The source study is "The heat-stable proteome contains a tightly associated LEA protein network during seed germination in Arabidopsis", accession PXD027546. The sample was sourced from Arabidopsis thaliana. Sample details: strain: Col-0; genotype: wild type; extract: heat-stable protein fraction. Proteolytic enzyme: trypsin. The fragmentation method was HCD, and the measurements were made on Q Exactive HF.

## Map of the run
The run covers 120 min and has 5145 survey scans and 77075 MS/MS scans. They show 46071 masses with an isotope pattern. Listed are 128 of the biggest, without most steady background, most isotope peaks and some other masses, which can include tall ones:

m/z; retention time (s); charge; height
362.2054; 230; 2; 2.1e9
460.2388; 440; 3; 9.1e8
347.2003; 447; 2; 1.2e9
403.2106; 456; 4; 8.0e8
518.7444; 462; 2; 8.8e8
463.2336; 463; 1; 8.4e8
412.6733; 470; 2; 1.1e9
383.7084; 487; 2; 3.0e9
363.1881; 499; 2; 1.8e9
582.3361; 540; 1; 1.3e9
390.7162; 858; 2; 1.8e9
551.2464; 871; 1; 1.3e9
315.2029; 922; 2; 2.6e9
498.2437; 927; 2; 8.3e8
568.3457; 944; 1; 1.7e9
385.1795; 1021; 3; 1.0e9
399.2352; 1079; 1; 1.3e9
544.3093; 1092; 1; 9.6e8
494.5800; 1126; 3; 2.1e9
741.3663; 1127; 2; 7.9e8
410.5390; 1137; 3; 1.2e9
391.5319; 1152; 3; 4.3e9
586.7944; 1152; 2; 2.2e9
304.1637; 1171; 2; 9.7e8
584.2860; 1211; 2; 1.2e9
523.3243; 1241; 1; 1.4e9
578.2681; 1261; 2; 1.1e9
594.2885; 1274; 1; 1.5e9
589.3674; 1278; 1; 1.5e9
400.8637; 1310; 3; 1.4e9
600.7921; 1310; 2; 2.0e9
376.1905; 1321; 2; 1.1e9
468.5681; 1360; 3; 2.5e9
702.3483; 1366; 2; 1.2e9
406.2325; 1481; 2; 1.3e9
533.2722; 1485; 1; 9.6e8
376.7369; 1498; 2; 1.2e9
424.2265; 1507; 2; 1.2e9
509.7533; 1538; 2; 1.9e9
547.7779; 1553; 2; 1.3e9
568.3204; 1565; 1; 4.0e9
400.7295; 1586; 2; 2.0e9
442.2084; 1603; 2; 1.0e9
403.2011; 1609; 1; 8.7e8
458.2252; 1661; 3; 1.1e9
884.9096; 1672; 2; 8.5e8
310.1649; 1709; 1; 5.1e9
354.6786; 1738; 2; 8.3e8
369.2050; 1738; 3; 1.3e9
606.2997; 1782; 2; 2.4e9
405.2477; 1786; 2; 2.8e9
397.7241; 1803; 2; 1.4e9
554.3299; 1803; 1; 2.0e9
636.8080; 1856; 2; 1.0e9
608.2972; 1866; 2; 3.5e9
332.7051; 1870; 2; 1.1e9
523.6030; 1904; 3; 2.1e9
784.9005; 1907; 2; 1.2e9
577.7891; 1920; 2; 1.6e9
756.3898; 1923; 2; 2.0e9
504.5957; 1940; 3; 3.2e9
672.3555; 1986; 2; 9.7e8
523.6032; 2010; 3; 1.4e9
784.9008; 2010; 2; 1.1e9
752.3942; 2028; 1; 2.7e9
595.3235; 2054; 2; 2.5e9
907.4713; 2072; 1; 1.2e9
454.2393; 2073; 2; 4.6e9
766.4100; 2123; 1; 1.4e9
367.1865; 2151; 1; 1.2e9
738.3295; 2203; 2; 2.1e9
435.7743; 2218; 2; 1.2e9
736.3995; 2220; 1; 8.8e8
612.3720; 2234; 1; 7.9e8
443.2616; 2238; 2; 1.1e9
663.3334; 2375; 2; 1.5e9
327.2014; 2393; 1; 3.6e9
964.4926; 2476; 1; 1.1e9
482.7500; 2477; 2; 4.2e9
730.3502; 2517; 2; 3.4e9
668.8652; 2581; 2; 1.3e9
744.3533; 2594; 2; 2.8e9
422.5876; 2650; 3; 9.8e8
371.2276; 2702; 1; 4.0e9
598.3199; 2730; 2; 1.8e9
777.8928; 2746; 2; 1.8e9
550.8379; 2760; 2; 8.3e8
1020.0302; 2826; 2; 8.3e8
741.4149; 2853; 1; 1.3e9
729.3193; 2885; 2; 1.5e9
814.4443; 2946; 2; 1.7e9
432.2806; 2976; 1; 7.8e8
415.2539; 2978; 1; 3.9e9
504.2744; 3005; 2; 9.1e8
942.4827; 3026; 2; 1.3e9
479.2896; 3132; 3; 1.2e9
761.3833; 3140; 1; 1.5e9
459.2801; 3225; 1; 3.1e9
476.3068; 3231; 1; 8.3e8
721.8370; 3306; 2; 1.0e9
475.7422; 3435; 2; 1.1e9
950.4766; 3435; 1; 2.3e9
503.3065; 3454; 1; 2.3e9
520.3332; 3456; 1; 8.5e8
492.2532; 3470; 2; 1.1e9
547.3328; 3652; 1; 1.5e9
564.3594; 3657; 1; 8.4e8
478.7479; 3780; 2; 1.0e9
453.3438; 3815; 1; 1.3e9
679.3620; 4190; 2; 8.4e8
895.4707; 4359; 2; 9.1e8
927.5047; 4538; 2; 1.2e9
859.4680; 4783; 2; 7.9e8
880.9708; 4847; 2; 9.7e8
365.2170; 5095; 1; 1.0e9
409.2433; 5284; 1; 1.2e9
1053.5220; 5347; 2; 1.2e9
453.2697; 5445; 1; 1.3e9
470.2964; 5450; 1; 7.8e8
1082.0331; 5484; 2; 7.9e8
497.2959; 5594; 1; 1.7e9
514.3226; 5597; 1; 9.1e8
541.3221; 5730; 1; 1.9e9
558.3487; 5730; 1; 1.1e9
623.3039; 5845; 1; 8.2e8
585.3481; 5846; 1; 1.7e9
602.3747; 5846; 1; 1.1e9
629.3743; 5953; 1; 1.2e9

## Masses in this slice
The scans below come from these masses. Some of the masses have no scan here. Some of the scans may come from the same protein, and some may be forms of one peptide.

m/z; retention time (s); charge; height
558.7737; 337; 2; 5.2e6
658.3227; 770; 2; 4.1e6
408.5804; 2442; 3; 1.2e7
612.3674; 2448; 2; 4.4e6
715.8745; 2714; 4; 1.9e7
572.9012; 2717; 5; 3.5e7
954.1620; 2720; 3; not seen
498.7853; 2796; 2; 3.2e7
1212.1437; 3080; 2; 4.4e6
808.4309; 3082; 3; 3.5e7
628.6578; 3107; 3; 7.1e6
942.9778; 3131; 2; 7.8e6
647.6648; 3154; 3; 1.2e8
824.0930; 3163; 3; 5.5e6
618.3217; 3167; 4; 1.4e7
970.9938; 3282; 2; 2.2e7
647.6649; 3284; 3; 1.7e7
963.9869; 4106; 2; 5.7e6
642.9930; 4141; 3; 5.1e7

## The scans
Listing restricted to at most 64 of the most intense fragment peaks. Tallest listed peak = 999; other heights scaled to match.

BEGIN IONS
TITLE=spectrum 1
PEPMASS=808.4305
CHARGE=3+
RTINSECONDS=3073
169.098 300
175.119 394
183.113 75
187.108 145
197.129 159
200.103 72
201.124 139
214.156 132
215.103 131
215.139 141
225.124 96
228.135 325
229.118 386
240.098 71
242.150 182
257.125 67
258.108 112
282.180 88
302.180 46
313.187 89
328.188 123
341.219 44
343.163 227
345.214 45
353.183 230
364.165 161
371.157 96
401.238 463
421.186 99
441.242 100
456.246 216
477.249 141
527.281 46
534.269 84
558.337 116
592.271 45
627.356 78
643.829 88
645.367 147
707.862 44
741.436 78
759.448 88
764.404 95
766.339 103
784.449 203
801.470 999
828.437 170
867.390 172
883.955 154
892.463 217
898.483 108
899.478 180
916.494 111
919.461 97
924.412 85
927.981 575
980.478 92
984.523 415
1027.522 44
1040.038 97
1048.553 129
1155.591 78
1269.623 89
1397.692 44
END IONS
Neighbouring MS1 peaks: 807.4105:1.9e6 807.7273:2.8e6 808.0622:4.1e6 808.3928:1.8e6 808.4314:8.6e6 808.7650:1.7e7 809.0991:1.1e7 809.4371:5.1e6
Call: IDVQLAQQLQNQQDSRGNIVR
Posterior probability: 99%
Not ruled out: none in contention
Annotation:
175.119	y1
558.337	y5
801.470	y7
401.238	y7^2
916.494	y8
643.829	y11^2
707.862	y12^2
764.404	y13^2
828.437	y14^2
892.463	y15^2
927.981	y16^2
984.523	y17^2
1048.553	y18^2
1155.591	y20^2
229.118	b2
328.188	b3
456.246	b4
784.449	y7-NH3
898.483	y8-H2O
899.478	y8-NH3
1027.522	y9-NH3
1269.623	y11-NH3
1397.692	y12-NH3
883.955	y15-NH3^2
919.461	y16-NH3^2
1040.038	y18-NH3^2
201.124	a2
187.108	int(DV-CO)
200.103	int(AQ)
214.156	int(QL-CO)
215.103	int(DV)
228.135	int(VQ)
242.150	int(QL)
257.125	int(QQ)
313.187	int(QLA)
341.219	int(VQL)
343.163	int(DVQ)

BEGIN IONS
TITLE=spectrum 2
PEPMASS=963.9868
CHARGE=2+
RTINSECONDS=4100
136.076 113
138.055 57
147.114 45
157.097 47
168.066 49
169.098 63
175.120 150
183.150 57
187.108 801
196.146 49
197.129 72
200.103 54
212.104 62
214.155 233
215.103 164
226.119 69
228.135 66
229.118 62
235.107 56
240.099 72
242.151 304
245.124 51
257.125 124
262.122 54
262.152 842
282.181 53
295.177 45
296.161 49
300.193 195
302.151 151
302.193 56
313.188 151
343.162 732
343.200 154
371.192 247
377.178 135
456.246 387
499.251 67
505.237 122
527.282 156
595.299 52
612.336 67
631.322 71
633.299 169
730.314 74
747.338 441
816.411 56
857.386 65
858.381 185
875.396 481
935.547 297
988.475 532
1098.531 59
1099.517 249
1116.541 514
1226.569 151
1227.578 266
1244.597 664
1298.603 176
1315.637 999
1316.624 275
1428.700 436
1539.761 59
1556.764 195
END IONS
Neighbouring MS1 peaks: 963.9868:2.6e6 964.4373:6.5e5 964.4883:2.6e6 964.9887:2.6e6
Call: [+43.0058]-IDVQLAQQLQNQQDSR
Posterior probability: 55%
Not ruled out: none in contention
Annotation:
175.120	y1
262.152	y2
377.178	y3
505.237	y4
633.299	y5
747.338	y6
875.396	y7
988.475	y8
1116.541	y9
1244.597	y10
1315.637	y11
1556.764	y13
157.097	b1
371.192	b3
499.251	b4
612.336	b5
245.124	y2-NH3
730.314	y6-NH3
857.386	y7-H2O
858.381	y7-NH3
1098.531	y9-H2O
1099.517	y9-NH3
1227.578	y10-NH3
1298.603	y11-NH3
1539.761	y13-NH3
343.200	a3
187.108	int(DV-CO)
200.103	int(AQ)
214.155	int(QL-CO)
215.103	int(DV)
228.135	int(VQ)
242.151	int(QL)
257.125	int(QQ)
313.188	int(QLA)
343.162	int(DVQ)
456.246	int(DVQL)

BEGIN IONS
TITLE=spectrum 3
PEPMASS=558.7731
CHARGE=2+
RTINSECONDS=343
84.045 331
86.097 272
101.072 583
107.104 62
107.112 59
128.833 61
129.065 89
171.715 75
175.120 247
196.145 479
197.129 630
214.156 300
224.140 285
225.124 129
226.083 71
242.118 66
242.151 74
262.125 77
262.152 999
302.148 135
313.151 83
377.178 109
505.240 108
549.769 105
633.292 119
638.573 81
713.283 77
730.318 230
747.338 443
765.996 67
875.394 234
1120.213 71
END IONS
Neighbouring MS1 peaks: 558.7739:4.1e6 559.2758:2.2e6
Call: QLQNQQDSR
Posterior probability: 99%
Not ruled out: none in contention
Annotation:
175.120	y1
262.152	y2
377.178	y3
505.240	y4
633.292	y5
747.338	y6
875.394	y7
242.151	b2
730.318	y6-NH3
224.140	b2-H2O
225.124	b2-NH3
101.072	a1
214.156	a2
549.769	precursor-H2O^2
84.045	Q-NH3 immonium
86.097	L/I immonium

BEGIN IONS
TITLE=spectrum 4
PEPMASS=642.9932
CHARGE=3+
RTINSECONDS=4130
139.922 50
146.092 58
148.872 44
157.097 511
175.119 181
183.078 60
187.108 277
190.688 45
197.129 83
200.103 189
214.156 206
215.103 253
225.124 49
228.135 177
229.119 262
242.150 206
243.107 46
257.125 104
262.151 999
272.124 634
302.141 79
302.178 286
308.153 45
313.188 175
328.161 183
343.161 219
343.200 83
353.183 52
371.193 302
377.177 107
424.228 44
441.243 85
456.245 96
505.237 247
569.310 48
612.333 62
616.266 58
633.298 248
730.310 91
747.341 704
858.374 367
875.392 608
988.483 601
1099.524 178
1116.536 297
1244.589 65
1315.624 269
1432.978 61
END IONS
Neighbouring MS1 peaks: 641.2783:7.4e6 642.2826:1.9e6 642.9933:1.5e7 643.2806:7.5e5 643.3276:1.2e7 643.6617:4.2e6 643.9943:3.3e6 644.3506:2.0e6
Compared with scan 3, the neutral mass is about 810.43 Da heavier. Recurring here: scan 3's y1, y2, y3, y4, y5, y6 and y7.
Call: [+43.0058]-IDVQLAQQLQNQQDSR
Posterior probability: 80%
Not ruled out: none in contention
Annotation:
175.119	y1
262.151	y2
377.177	y3
505.237	y4
633.298	y5
747.341	y6
875.392	y7
988.483	y8
1116.536	y9
1244.589	y10
1315.624	y11
157.097	b1
272.124	b2
371.193	b3
612.333	b5
616.266	y5-NH3
730.310	y6-NH3
858.374	y7-NH3
1099.524	y9-NH3
353.183	b3-H2O
343.200	a3
187.108	int(DV-CO)
200.103	int(AQ)
214.156	int(QL-CO)
215.103	int(DV)
228.135	int(VQ)
242.150	int(QL)
243.107	int(QN)
257.125	int(QQ)
313.188	int(QLA)
328.161	int(AQQ)
343.161	int(DVQ)
441.243	int(QLAQ)
456.245	int(DVQL)

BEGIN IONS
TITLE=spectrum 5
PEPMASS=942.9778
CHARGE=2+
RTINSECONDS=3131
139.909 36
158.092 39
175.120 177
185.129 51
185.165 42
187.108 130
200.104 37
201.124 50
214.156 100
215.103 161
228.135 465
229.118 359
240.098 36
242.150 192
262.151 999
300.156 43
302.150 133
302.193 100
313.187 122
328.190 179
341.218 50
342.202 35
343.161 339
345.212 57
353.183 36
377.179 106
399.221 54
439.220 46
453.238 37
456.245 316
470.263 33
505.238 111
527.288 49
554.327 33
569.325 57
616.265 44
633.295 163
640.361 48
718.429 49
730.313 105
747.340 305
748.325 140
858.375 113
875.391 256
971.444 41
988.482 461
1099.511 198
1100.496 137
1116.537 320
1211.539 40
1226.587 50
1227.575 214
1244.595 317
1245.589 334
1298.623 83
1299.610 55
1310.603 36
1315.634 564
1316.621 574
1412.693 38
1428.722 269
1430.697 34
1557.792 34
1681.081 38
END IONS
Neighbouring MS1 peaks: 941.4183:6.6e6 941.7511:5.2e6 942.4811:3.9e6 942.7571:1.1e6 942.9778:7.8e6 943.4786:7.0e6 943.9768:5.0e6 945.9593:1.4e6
Call: IDVQLAQQLQNQQDSR as its M+1 isotope
Posterior probability: 90%
Not ruled out: none in contention
Annotation:
175.120	y1
262.151	y2
377.179	y3
505.238	y4
633.295	y5
747.340	y6
875.391	y7
988.482	y8
1116.537	y9
1244.595	y10
1315.634	y11
1428.722	y12
229.118	b2
328.190	b3
456.245	b4
569.325	b5
640.361	b6
158.092	y1-NH3
616.265	y5-NH3
730.313	y6-NH3
858.375	y7-NH3
971.444	y8-NH3
1099.511	y9-NH3
1226.587	y10-H2O
1227.575	y10-NH3
1298.623	y11-NH3
439.220	b4-NH3
201.124	a2
185.129	int(LA)
187.108	int(DV-CO)
200.104	int(AQ)
214.156	int(QL-CO)
215.103	int(DV)
228.135	int(VQ)
242.150	int(QL)
313.187	int(QLA)
341.218	int(VQL)
343.161	int(DVQ)
1245.589	y10 isotope

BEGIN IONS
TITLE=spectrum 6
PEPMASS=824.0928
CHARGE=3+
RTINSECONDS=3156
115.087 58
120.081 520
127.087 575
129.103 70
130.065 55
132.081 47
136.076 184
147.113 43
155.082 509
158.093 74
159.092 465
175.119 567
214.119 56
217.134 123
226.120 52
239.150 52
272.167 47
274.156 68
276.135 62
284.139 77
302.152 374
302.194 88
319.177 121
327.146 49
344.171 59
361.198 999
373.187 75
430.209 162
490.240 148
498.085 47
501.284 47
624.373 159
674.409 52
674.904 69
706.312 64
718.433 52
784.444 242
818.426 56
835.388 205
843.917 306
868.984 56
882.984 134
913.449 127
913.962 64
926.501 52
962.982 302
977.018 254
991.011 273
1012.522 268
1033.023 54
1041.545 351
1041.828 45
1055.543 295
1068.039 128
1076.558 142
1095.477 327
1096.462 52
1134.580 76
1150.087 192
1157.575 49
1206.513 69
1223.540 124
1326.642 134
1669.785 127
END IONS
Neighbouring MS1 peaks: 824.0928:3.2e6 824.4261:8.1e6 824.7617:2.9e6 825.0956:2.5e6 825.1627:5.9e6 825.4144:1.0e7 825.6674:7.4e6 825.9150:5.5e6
Call: GPFQVVRPPLRQPYESEEWR
Posterior probability: 99%
Not ruled out: none in contention
Annotation:
175.119	y1
361.198	y2
490.240	y3
706.312	y5
1095.477	y8
1223.540	y9
843.917	y13^2
155.082	b2
302.152	b3
430.209	b4
784.444	b7
624.373	b11^2
882.984	b15^2
926.501	b16^2
991.011	b17^2
1055.543	b18^2
158.093	y1-NH3
344.171	y2-NH3
1206.513	y9-NH3
1669.785	y13-NH3
913.449	y14-NH3^2
962.982	y15-NH3^2
1012.522	y16-NH3^2
1076.558	y17-NH3^2
1150.087	y18-NH3^2
284.139	b3-H2O
127.087	a2
274.156	a3
818.426	precursor-NH3^3
226.120	int(QP)
276.135	int(FQ)
373.187	int(PFQ)
120.081	F immonium
136.076	Y immonium
159.092	W immonium

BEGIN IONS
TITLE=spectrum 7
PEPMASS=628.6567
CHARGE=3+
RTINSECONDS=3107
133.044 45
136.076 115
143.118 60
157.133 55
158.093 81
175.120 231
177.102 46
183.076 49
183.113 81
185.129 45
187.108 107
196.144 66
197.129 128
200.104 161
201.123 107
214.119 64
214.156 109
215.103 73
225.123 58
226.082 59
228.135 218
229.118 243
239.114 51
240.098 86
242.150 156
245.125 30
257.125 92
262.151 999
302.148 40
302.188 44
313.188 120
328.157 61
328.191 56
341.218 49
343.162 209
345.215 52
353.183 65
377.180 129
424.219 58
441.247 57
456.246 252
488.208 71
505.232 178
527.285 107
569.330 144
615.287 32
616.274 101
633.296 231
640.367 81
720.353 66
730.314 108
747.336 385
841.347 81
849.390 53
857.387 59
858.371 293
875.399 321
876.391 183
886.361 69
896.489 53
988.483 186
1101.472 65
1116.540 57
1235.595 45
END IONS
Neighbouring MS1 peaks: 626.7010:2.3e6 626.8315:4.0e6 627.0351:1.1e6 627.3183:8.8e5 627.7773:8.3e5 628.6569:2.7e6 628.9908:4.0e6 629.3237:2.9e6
Relative to scan 1, this peptide measures about 539.32 Da lighter. Shared peaks include that scan's b2, b3, b4 and y1. Moved by the same mass: scan 1's y7 to 262.151 (y2 here), y8 to 377.180 (y3 here).
Call: IDVQLAQQLQNQQDSR
Posterior probability: 99%
Not ruled out: none in contention
Annotation:
175.120	y1
262.151	y2
377.180	y3
505.232	y4
633.296	y5
747.336	y6
875.399	y7
988.483	y8
1116.540	y9
229.118	b2
328.191	b3
456.246	b4
569.330	b5
640.367	b6
896.489	b8
158.093	y1-NH3
245.125	y2-NH3
488.208	y4-NH3
615.287	y5-H2O
616.274	y5-NH3
730.314	y6-NH3
857.387	y7-H2O
858.371	y7-NH3
201.123	a2
157.133	int(LA-CO)
185.129	int(LA)
187.108	int(DV-CO)
200.104	int(AQ)
214.156	int(QL-CO)
215.103	int(DV)
228.135	int(VQ)
242.150	int(QL)
257.125	int(QQ)
313.188	int(QLA)
341.218	int(VQL)
343.162	int(DVQ)
441.247	int(QLAQ)

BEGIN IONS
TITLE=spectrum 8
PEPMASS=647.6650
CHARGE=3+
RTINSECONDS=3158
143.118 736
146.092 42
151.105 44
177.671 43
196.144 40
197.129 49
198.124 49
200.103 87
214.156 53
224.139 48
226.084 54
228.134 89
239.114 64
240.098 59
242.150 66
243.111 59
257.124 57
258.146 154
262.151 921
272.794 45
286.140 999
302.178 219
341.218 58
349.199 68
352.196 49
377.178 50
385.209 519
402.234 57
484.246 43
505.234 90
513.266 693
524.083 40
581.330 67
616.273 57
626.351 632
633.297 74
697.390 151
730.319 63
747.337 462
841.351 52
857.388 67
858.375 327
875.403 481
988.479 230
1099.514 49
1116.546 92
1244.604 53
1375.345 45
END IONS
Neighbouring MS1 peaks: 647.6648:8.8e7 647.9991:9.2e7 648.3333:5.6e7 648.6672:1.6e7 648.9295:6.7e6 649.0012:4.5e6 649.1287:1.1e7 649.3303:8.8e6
Compared with scan 7, the neutral mass is about 57.02 Da heavier. Recurring here: that scan's y2, y3, y4, y5, y6, y7, y8 and y9. Moved by the same mass: scan 7's b2 to 286.140, b3 to 385.209, b4 to 513.266, b5 to 626.351, b6 to 697.390.
Call: [+57.0215]-IDVQLAQQLQNQQDSR
Posterior probability: 75%
Not ruled out: none in contention
Annotation:
262.151	y2
377.178	y3
505.234	y4
633.297	y5
747.337	y6
875.403	y7
988.479	y8
1116.546	y9
1244.604	y10
286.140	b2
385.209	b3
513.266	b4
626.351	b5
697.390	b6
616.273	y5-NH3
730.319	y6-NH3
857.388	y7-H2O
858.375	y7-NH3
1099.514	y9-NH3
143.118	a1
258.146	a2
200.103	int(AQ)
214.156	int(QL-CO)
228.134	int(VQ)
242.150	int(QL)
243.111	int(QN)
257.124	int(QQ)
341.218	int(VQL)

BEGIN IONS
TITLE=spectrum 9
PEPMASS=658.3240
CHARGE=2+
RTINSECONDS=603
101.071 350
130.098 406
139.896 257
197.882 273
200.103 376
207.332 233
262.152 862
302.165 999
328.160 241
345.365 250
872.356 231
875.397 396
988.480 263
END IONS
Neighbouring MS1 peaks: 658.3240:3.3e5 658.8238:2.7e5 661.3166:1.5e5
Compared with scan 7, the neutral mass is about 568.31 Da lighter. Shared peaks include that scan's y2, y7 and y8.
Call: AQQLQNQQDSR
Posterior probability: 85%
Not ruled out: none in contention
Annotation:
262.152	y2
875.397	y7
988.480	y8
200.103	b2
328.160	b3
101.071	Q immonium

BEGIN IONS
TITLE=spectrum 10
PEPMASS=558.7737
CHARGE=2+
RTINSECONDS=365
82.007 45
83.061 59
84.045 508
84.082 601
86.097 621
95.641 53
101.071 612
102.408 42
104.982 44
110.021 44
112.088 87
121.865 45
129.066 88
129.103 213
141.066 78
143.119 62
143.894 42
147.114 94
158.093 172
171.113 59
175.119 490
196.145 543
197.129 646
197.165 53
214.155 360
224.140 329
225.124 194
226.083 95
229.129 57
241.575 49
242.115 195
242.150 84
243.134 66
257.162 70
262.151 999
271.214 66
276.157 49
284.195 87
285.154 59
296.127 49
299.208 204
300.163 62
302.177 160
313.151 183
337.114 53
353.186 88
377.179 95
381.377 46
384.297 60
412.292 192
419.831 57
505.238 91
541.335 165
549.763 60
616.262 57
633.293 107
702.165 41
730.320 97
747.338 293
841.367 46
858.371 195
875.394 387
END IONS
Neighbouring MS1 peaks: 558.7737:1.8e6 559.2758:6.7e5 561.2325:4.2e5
The same precursor as scan 3 and at about the same time. The peaks in common include that scan's b2, y1, y2, y3, y4, y5, y6 and y7.
Call: QLQNQQDSR
Posterior probability: 99%
Not ruled out: none in contention
Annotation:
175.119	y1
262.151	y2
377.179	y3
505.238	y4
633.293	y5
747.338	y6
875.394	y7
242.150	b2
158.093	y1-NH3
616.262	y5-NH3
730.320	y6-NH3
858.371	y7-NH3
224.140	b2-H2O
225.124	b2-NH3
353.186	b3-NH3
101.071	a1
214.155	a2
549.763	precursor-H2O^2
84.045	Q-NH3 immonium
86.097	L/I immonium
112.088	R-NH3 immonium

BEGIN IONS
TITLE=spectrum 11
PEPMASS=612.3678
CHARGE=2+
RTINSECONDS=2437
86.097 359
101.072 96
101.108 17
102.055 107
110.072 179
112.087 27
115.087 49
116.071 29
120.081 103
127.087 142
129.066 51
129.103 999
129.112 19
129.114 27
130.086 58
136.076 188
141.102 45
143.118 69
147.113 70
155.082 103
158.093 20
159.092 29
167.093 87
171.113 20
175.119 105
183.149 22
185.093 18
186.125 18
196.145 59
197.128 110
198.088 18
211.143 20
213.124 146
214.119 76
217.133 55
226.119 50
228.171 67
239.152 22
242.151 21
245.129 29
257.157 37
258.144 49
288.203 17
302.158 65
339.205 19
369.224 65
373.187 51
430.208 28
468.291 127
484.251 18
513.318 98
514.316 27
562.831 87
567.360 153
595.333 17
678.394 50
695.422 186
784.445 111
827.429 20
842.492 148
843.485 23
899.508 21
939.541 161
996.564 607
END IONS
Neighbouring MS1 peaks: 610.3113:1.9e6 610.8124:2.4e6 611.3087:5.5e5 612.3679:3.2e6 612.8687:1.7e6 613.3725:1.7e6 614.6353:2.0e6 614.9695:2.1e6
Call: VKGPFQVVRPP
Posterior probability: 99%
Not ruled out: none in contention
Annotation:
116.071	y1
213.124	y2
369.224	y3
468.291	y4
567.360	y5
695.422	y6
842.492	y7
939.541	y8
996.564	y9
562.831	y10^2
228.171	b2
678.394	y6-NH3
211.143	b2-NH3
373.187	int(PFQ)
430.208	int(GPFQ)
101.072	Q immonium
101.108	K immonium
112.087	R-NH3 immonium
120.081	F immonium
129.114	R immonium

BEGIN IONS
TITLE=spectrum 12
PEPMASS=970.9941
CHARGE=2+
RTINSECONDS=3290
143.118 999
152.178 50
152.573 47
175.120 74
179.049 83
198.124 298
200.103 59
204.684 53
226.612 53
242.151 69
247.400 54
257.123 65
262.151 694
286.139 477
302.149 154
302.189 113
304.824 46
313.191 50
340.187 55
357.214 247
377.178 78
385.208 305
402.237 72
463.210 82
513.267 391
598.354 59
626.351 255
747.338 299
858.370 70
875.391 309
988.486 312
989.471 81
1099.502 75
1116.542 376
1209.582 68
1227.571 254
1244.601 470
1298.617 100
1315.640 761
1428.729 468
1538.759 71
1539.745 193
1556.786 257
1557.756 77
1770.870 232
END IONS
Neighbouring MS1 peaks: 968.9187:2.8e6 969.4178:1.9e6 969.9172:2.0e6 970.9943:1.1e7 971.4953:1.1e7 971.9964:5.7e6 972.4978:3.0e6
Relative to scan 7, this peptide measures about 57.03 Da heavier. Recurring here: that scan's y1, y2, y3, y6, y7, y8 and y9. Moved by the same mass: scan 7's b2 to 286.139, b3 to 385.208, b4 to 513.267, b5 to 626.351.
Call: [+57.0215]-IDVQLAQQLQNQQDSR
Posterior probability: 85%
Not ruled out: none in contention
Annotation:
175.120	y1
262.151	y2
377.178	y3
747.338	y6
875.391	y7
988.486	y8
1116.542	y9
1244.601	y10
1315.640	y11
1428.729	y12
1556.786	y13
1770.870	y15
286.139	b2
385.208	b3
513.267	b4
626.351	b5
858.370	y7-NH3
1099.502	y9-NH3
1227.571	y10-NH3
1298.617	y11-NH3
1538.759	y13-H2O
1539.745	y13-NH3
143.118	a1
357.214	a3
598.354	a5
200.103	int(AQ)
242.151	int(QL)
257.123	int(QQ)

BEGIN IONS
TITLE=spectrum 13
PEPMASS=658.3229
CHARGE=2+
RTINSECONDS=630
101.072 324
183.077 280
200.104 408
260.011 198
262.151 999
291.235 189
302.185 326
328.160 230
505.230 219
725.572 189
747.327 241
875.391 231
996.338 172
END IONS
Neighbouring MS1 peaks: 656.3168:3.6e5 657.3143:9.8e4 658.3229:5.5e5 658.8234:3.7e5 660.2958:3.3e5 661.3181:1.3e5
The same precursor as scan 9 and at about the same time. The peaks in common include that scan's b2, b3, y2 and y7.
Call: AQQLQNQQDSR
Posterior probability: 99%
Not ruled out: none in contention
Annotation:
262.151	y2
505.230	y4
747.327	y6
875.391	y7
200.104	b2
328.160	b3
183.077	b2-NH3
101.072	Q immonium

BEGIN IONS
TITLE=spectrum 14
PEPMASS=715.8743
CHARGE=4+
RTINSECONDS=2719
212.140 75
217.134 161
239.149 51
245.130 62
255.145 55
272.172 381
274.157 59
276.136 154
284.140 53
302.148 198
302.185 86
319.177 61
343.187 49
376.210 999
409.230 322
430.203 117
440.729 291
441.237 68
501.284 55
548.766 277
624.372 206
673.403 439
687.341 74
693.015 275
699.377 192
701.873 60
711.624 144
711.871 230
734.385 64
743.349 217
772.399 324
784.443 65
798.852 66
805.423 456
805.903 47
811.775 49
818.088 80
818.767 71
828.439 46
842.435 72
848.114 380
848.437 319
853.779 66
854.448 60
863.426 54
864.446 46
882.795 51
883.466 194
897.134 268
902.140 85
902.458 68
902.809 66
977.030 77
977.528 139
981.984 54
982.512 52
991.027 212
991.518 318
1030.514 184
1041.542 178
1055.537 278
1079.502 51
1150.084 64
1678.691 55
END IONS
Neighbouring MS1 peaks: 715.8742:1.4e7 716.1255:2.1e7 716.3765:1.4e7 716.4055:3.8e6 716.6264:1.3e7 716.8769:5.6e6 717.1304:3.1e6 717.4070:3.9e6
Against scan 6, the neutral mass is about 390.21 Da heavier. Recurring here: that scan's b3, b4, b7, b11^2, b17^2 and b18^2.
Call: GPFQVVRPPLRQPYESEEWRHPR
Posterior probability: 99%
Not ruled out: none in contention
Annotation:
272.172	y2
409.230	y3
376.210	y5^2
440.729	y6^2
548.766	y8^2
743.349	y11^2
693.015	y16^3
853.779	y20^3
902.809	y21^3
302.148	b3
430.203	b4
784.443	b7
624.372	b11^2
991.027	b17^2
1055.537	b18^2
818.088	b20^3
255.145	y2-NH3
734.385	y5-NH3
863.426	y6-NH3
1079.502	y8-NH3
798.852	y12-NH3^2
981.984	y15-NH3^2
1030.514	y16-NH3^2
284.140	b3-H2O
982.512	b17-NH3^2
274.157	a3
711.624	precursor-NH3^4
217.134	int(PF-CO)
245.130	int(PF)
276.136	int(FQ)
343.187	int(WR)
711.871	precursor-NH3^4 isotope

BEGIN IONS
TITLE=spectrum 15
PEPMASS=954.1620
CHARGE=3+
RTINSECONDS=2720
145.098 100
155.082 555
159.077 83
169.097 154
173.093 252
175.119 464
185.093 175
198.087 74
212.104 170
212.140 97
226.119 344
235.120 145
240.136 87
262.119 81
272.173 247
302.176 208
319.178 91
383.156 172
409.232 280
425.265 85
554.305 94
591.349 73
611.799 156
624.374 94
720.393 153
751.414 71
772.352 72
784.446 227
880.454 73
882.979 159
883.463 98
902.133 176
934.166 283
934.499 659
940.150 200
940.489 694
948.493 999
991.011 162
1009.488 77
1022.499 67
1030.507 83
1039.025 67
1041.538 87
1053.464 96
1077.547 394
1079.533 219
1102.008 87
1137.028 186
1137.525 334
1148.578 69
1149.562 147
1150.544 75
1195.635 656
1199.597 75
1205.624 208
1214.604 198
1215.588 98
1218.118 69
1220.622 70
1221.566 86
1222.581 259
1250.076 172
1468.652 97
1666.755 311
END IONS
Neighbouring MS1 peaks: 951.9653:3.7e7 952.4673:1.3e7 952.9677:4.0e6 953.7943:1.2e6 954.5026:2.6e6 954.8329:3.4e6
Same neutral mass as scan 14, at another charge and at about the same time. Recurring here: that scan's b7, b11^2, b17^2, y2 and y3.
Call: GPFQVVRPPLRQPYESEEWRHPR
Posterior probability: 99%
Not ruled out: none in contention
Annotation:
175.119	y1
272.173	y2
409.232	y3
751.414	y5
880.454	y6
1009.488	y7
1039.025	y16^2
155.082	b2
784.446	b7
624.374	b11^2
882.979	b15^2
991.011	b17^2
1148.578	b19^2
1468.652	y11-NH3
1030.507	y16-NH3^2
1218.118	b20-NH3^2
948.493	precursor-NH3^3

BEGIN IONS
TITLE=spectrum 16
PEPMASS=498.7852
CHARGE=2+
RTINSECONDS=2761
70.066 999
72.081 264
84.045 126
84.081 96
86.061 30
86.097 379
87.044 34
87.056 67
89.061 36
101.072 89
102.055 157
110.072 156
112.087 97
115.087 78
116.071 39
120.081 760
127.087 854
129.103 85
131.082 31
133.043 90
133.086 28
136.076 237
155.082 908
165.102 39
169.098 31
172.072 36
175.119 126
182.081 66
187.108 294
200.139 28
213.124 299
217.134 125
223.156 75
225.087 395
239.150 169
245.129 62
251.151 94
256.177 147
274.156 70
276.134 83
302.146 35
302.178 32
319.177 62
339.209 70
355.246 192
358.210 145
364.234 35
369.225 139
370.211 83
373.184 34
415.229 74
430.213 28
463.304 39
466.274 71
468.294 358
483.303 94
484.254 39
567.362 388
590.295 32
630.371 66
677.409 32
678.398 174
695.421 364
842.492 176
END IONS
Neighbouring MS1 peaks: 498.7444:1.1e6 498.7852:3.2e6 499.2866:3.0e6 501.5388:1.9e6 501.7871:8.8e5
Compared with scan 11, this peptide measures about 227.17 Da lighter. The peaks in common include scan 11's y1, y2, y3, y4, y5, y6 and y7.
Call: GPFQVVRPP
Posterior probability: 99%
Not ruled out: none in contention
Annotation:
116.071	y1
213.124	y2
369.225	y3
468.294	y4
567.362	y5
695.421	y6
842.492	y7
155.082	b2
430.213	b4
678.398	y6-NH3
127.087	a2
274.156	a3
217.134	int(PF-CO)
245.129	int(PF)
256.177	int(VR)
276.134	int(FQ)
355.246	int(VVR)
483.303	int(QVVR)
70.066	P immonium
72.081	V immonium
84.045	Q-NH3 immonium
101.072	Q immonium
112.087	R-NH3 immonium
120.081	F immonium

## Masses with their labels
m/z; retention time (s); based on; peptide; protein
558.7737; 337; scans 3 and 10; QLQNQQDSR; CRC
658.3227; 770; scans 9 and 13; AQQLQNQQDSR; CRC
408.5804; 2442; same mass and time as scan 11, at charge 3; VKGPFQVVRPP; CRC
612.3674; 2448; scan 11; VKGPFQVVRPP; CRC
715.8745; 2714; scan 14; GPFQVVRPPLRQPYESEEWRHPR; CRC
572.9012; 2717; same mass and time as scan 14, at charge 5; GPFQVVRPPLRQPYESEEWRHPR; CRC
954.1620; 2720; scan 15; GPFQVVRPPLRQPYESEEWRHPR; CRC
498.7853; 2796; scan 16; GPFQVVRPP; CRC
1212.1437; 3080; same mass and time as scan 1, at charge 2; IDVQLAQQLQNQQDSRGNIVR; CRC
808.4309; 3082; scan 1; IDVQLAQQLQNQQDSRGNIVR; CRC
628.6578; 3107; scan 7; IDVQLAQQLQNQQDSR; CRC
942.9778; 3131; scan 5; IDVQLAQQLQNQQDSR as its M+1 isotope; CRC
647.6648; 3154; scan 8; [+57.0215]-IDVQLAQQLQNQQDSR (uncertain); CRC, if the peptide is right
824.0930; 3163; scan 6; GPFQVVRPPLRQPYESEEWR; CRC
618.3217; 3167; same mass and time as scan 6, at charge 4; GPFQVVRPPLRQPYESEEWR; CRC
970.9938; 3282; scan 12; [+57.0215]-IDVQLAQQLQNQQDSR; CRC
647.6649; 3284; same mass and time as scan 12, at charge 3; [+57.0215]-IDVQLAQQLQNQQDSR; CRC
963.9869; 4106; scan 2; [+43.0058]-IDVQLAQQLQNQQDSR (uncertain); CRC, if the peptide is right
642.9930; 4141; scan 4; [+43.0058]-IDVQLAQQLQNQQDSR (uncertain); CRC, if the peptide is right

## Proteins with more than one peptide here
- Scans 1, 3, 5, 6, 7, 9, 10, 11, 12, 13, 14, 15 and 16: 8 peptides of 12S seed storage protein CRC (CRC, Q96318). These scans cover residues 283-328 of its 524 residues. Scans 2, 4 and 8 may belong here too.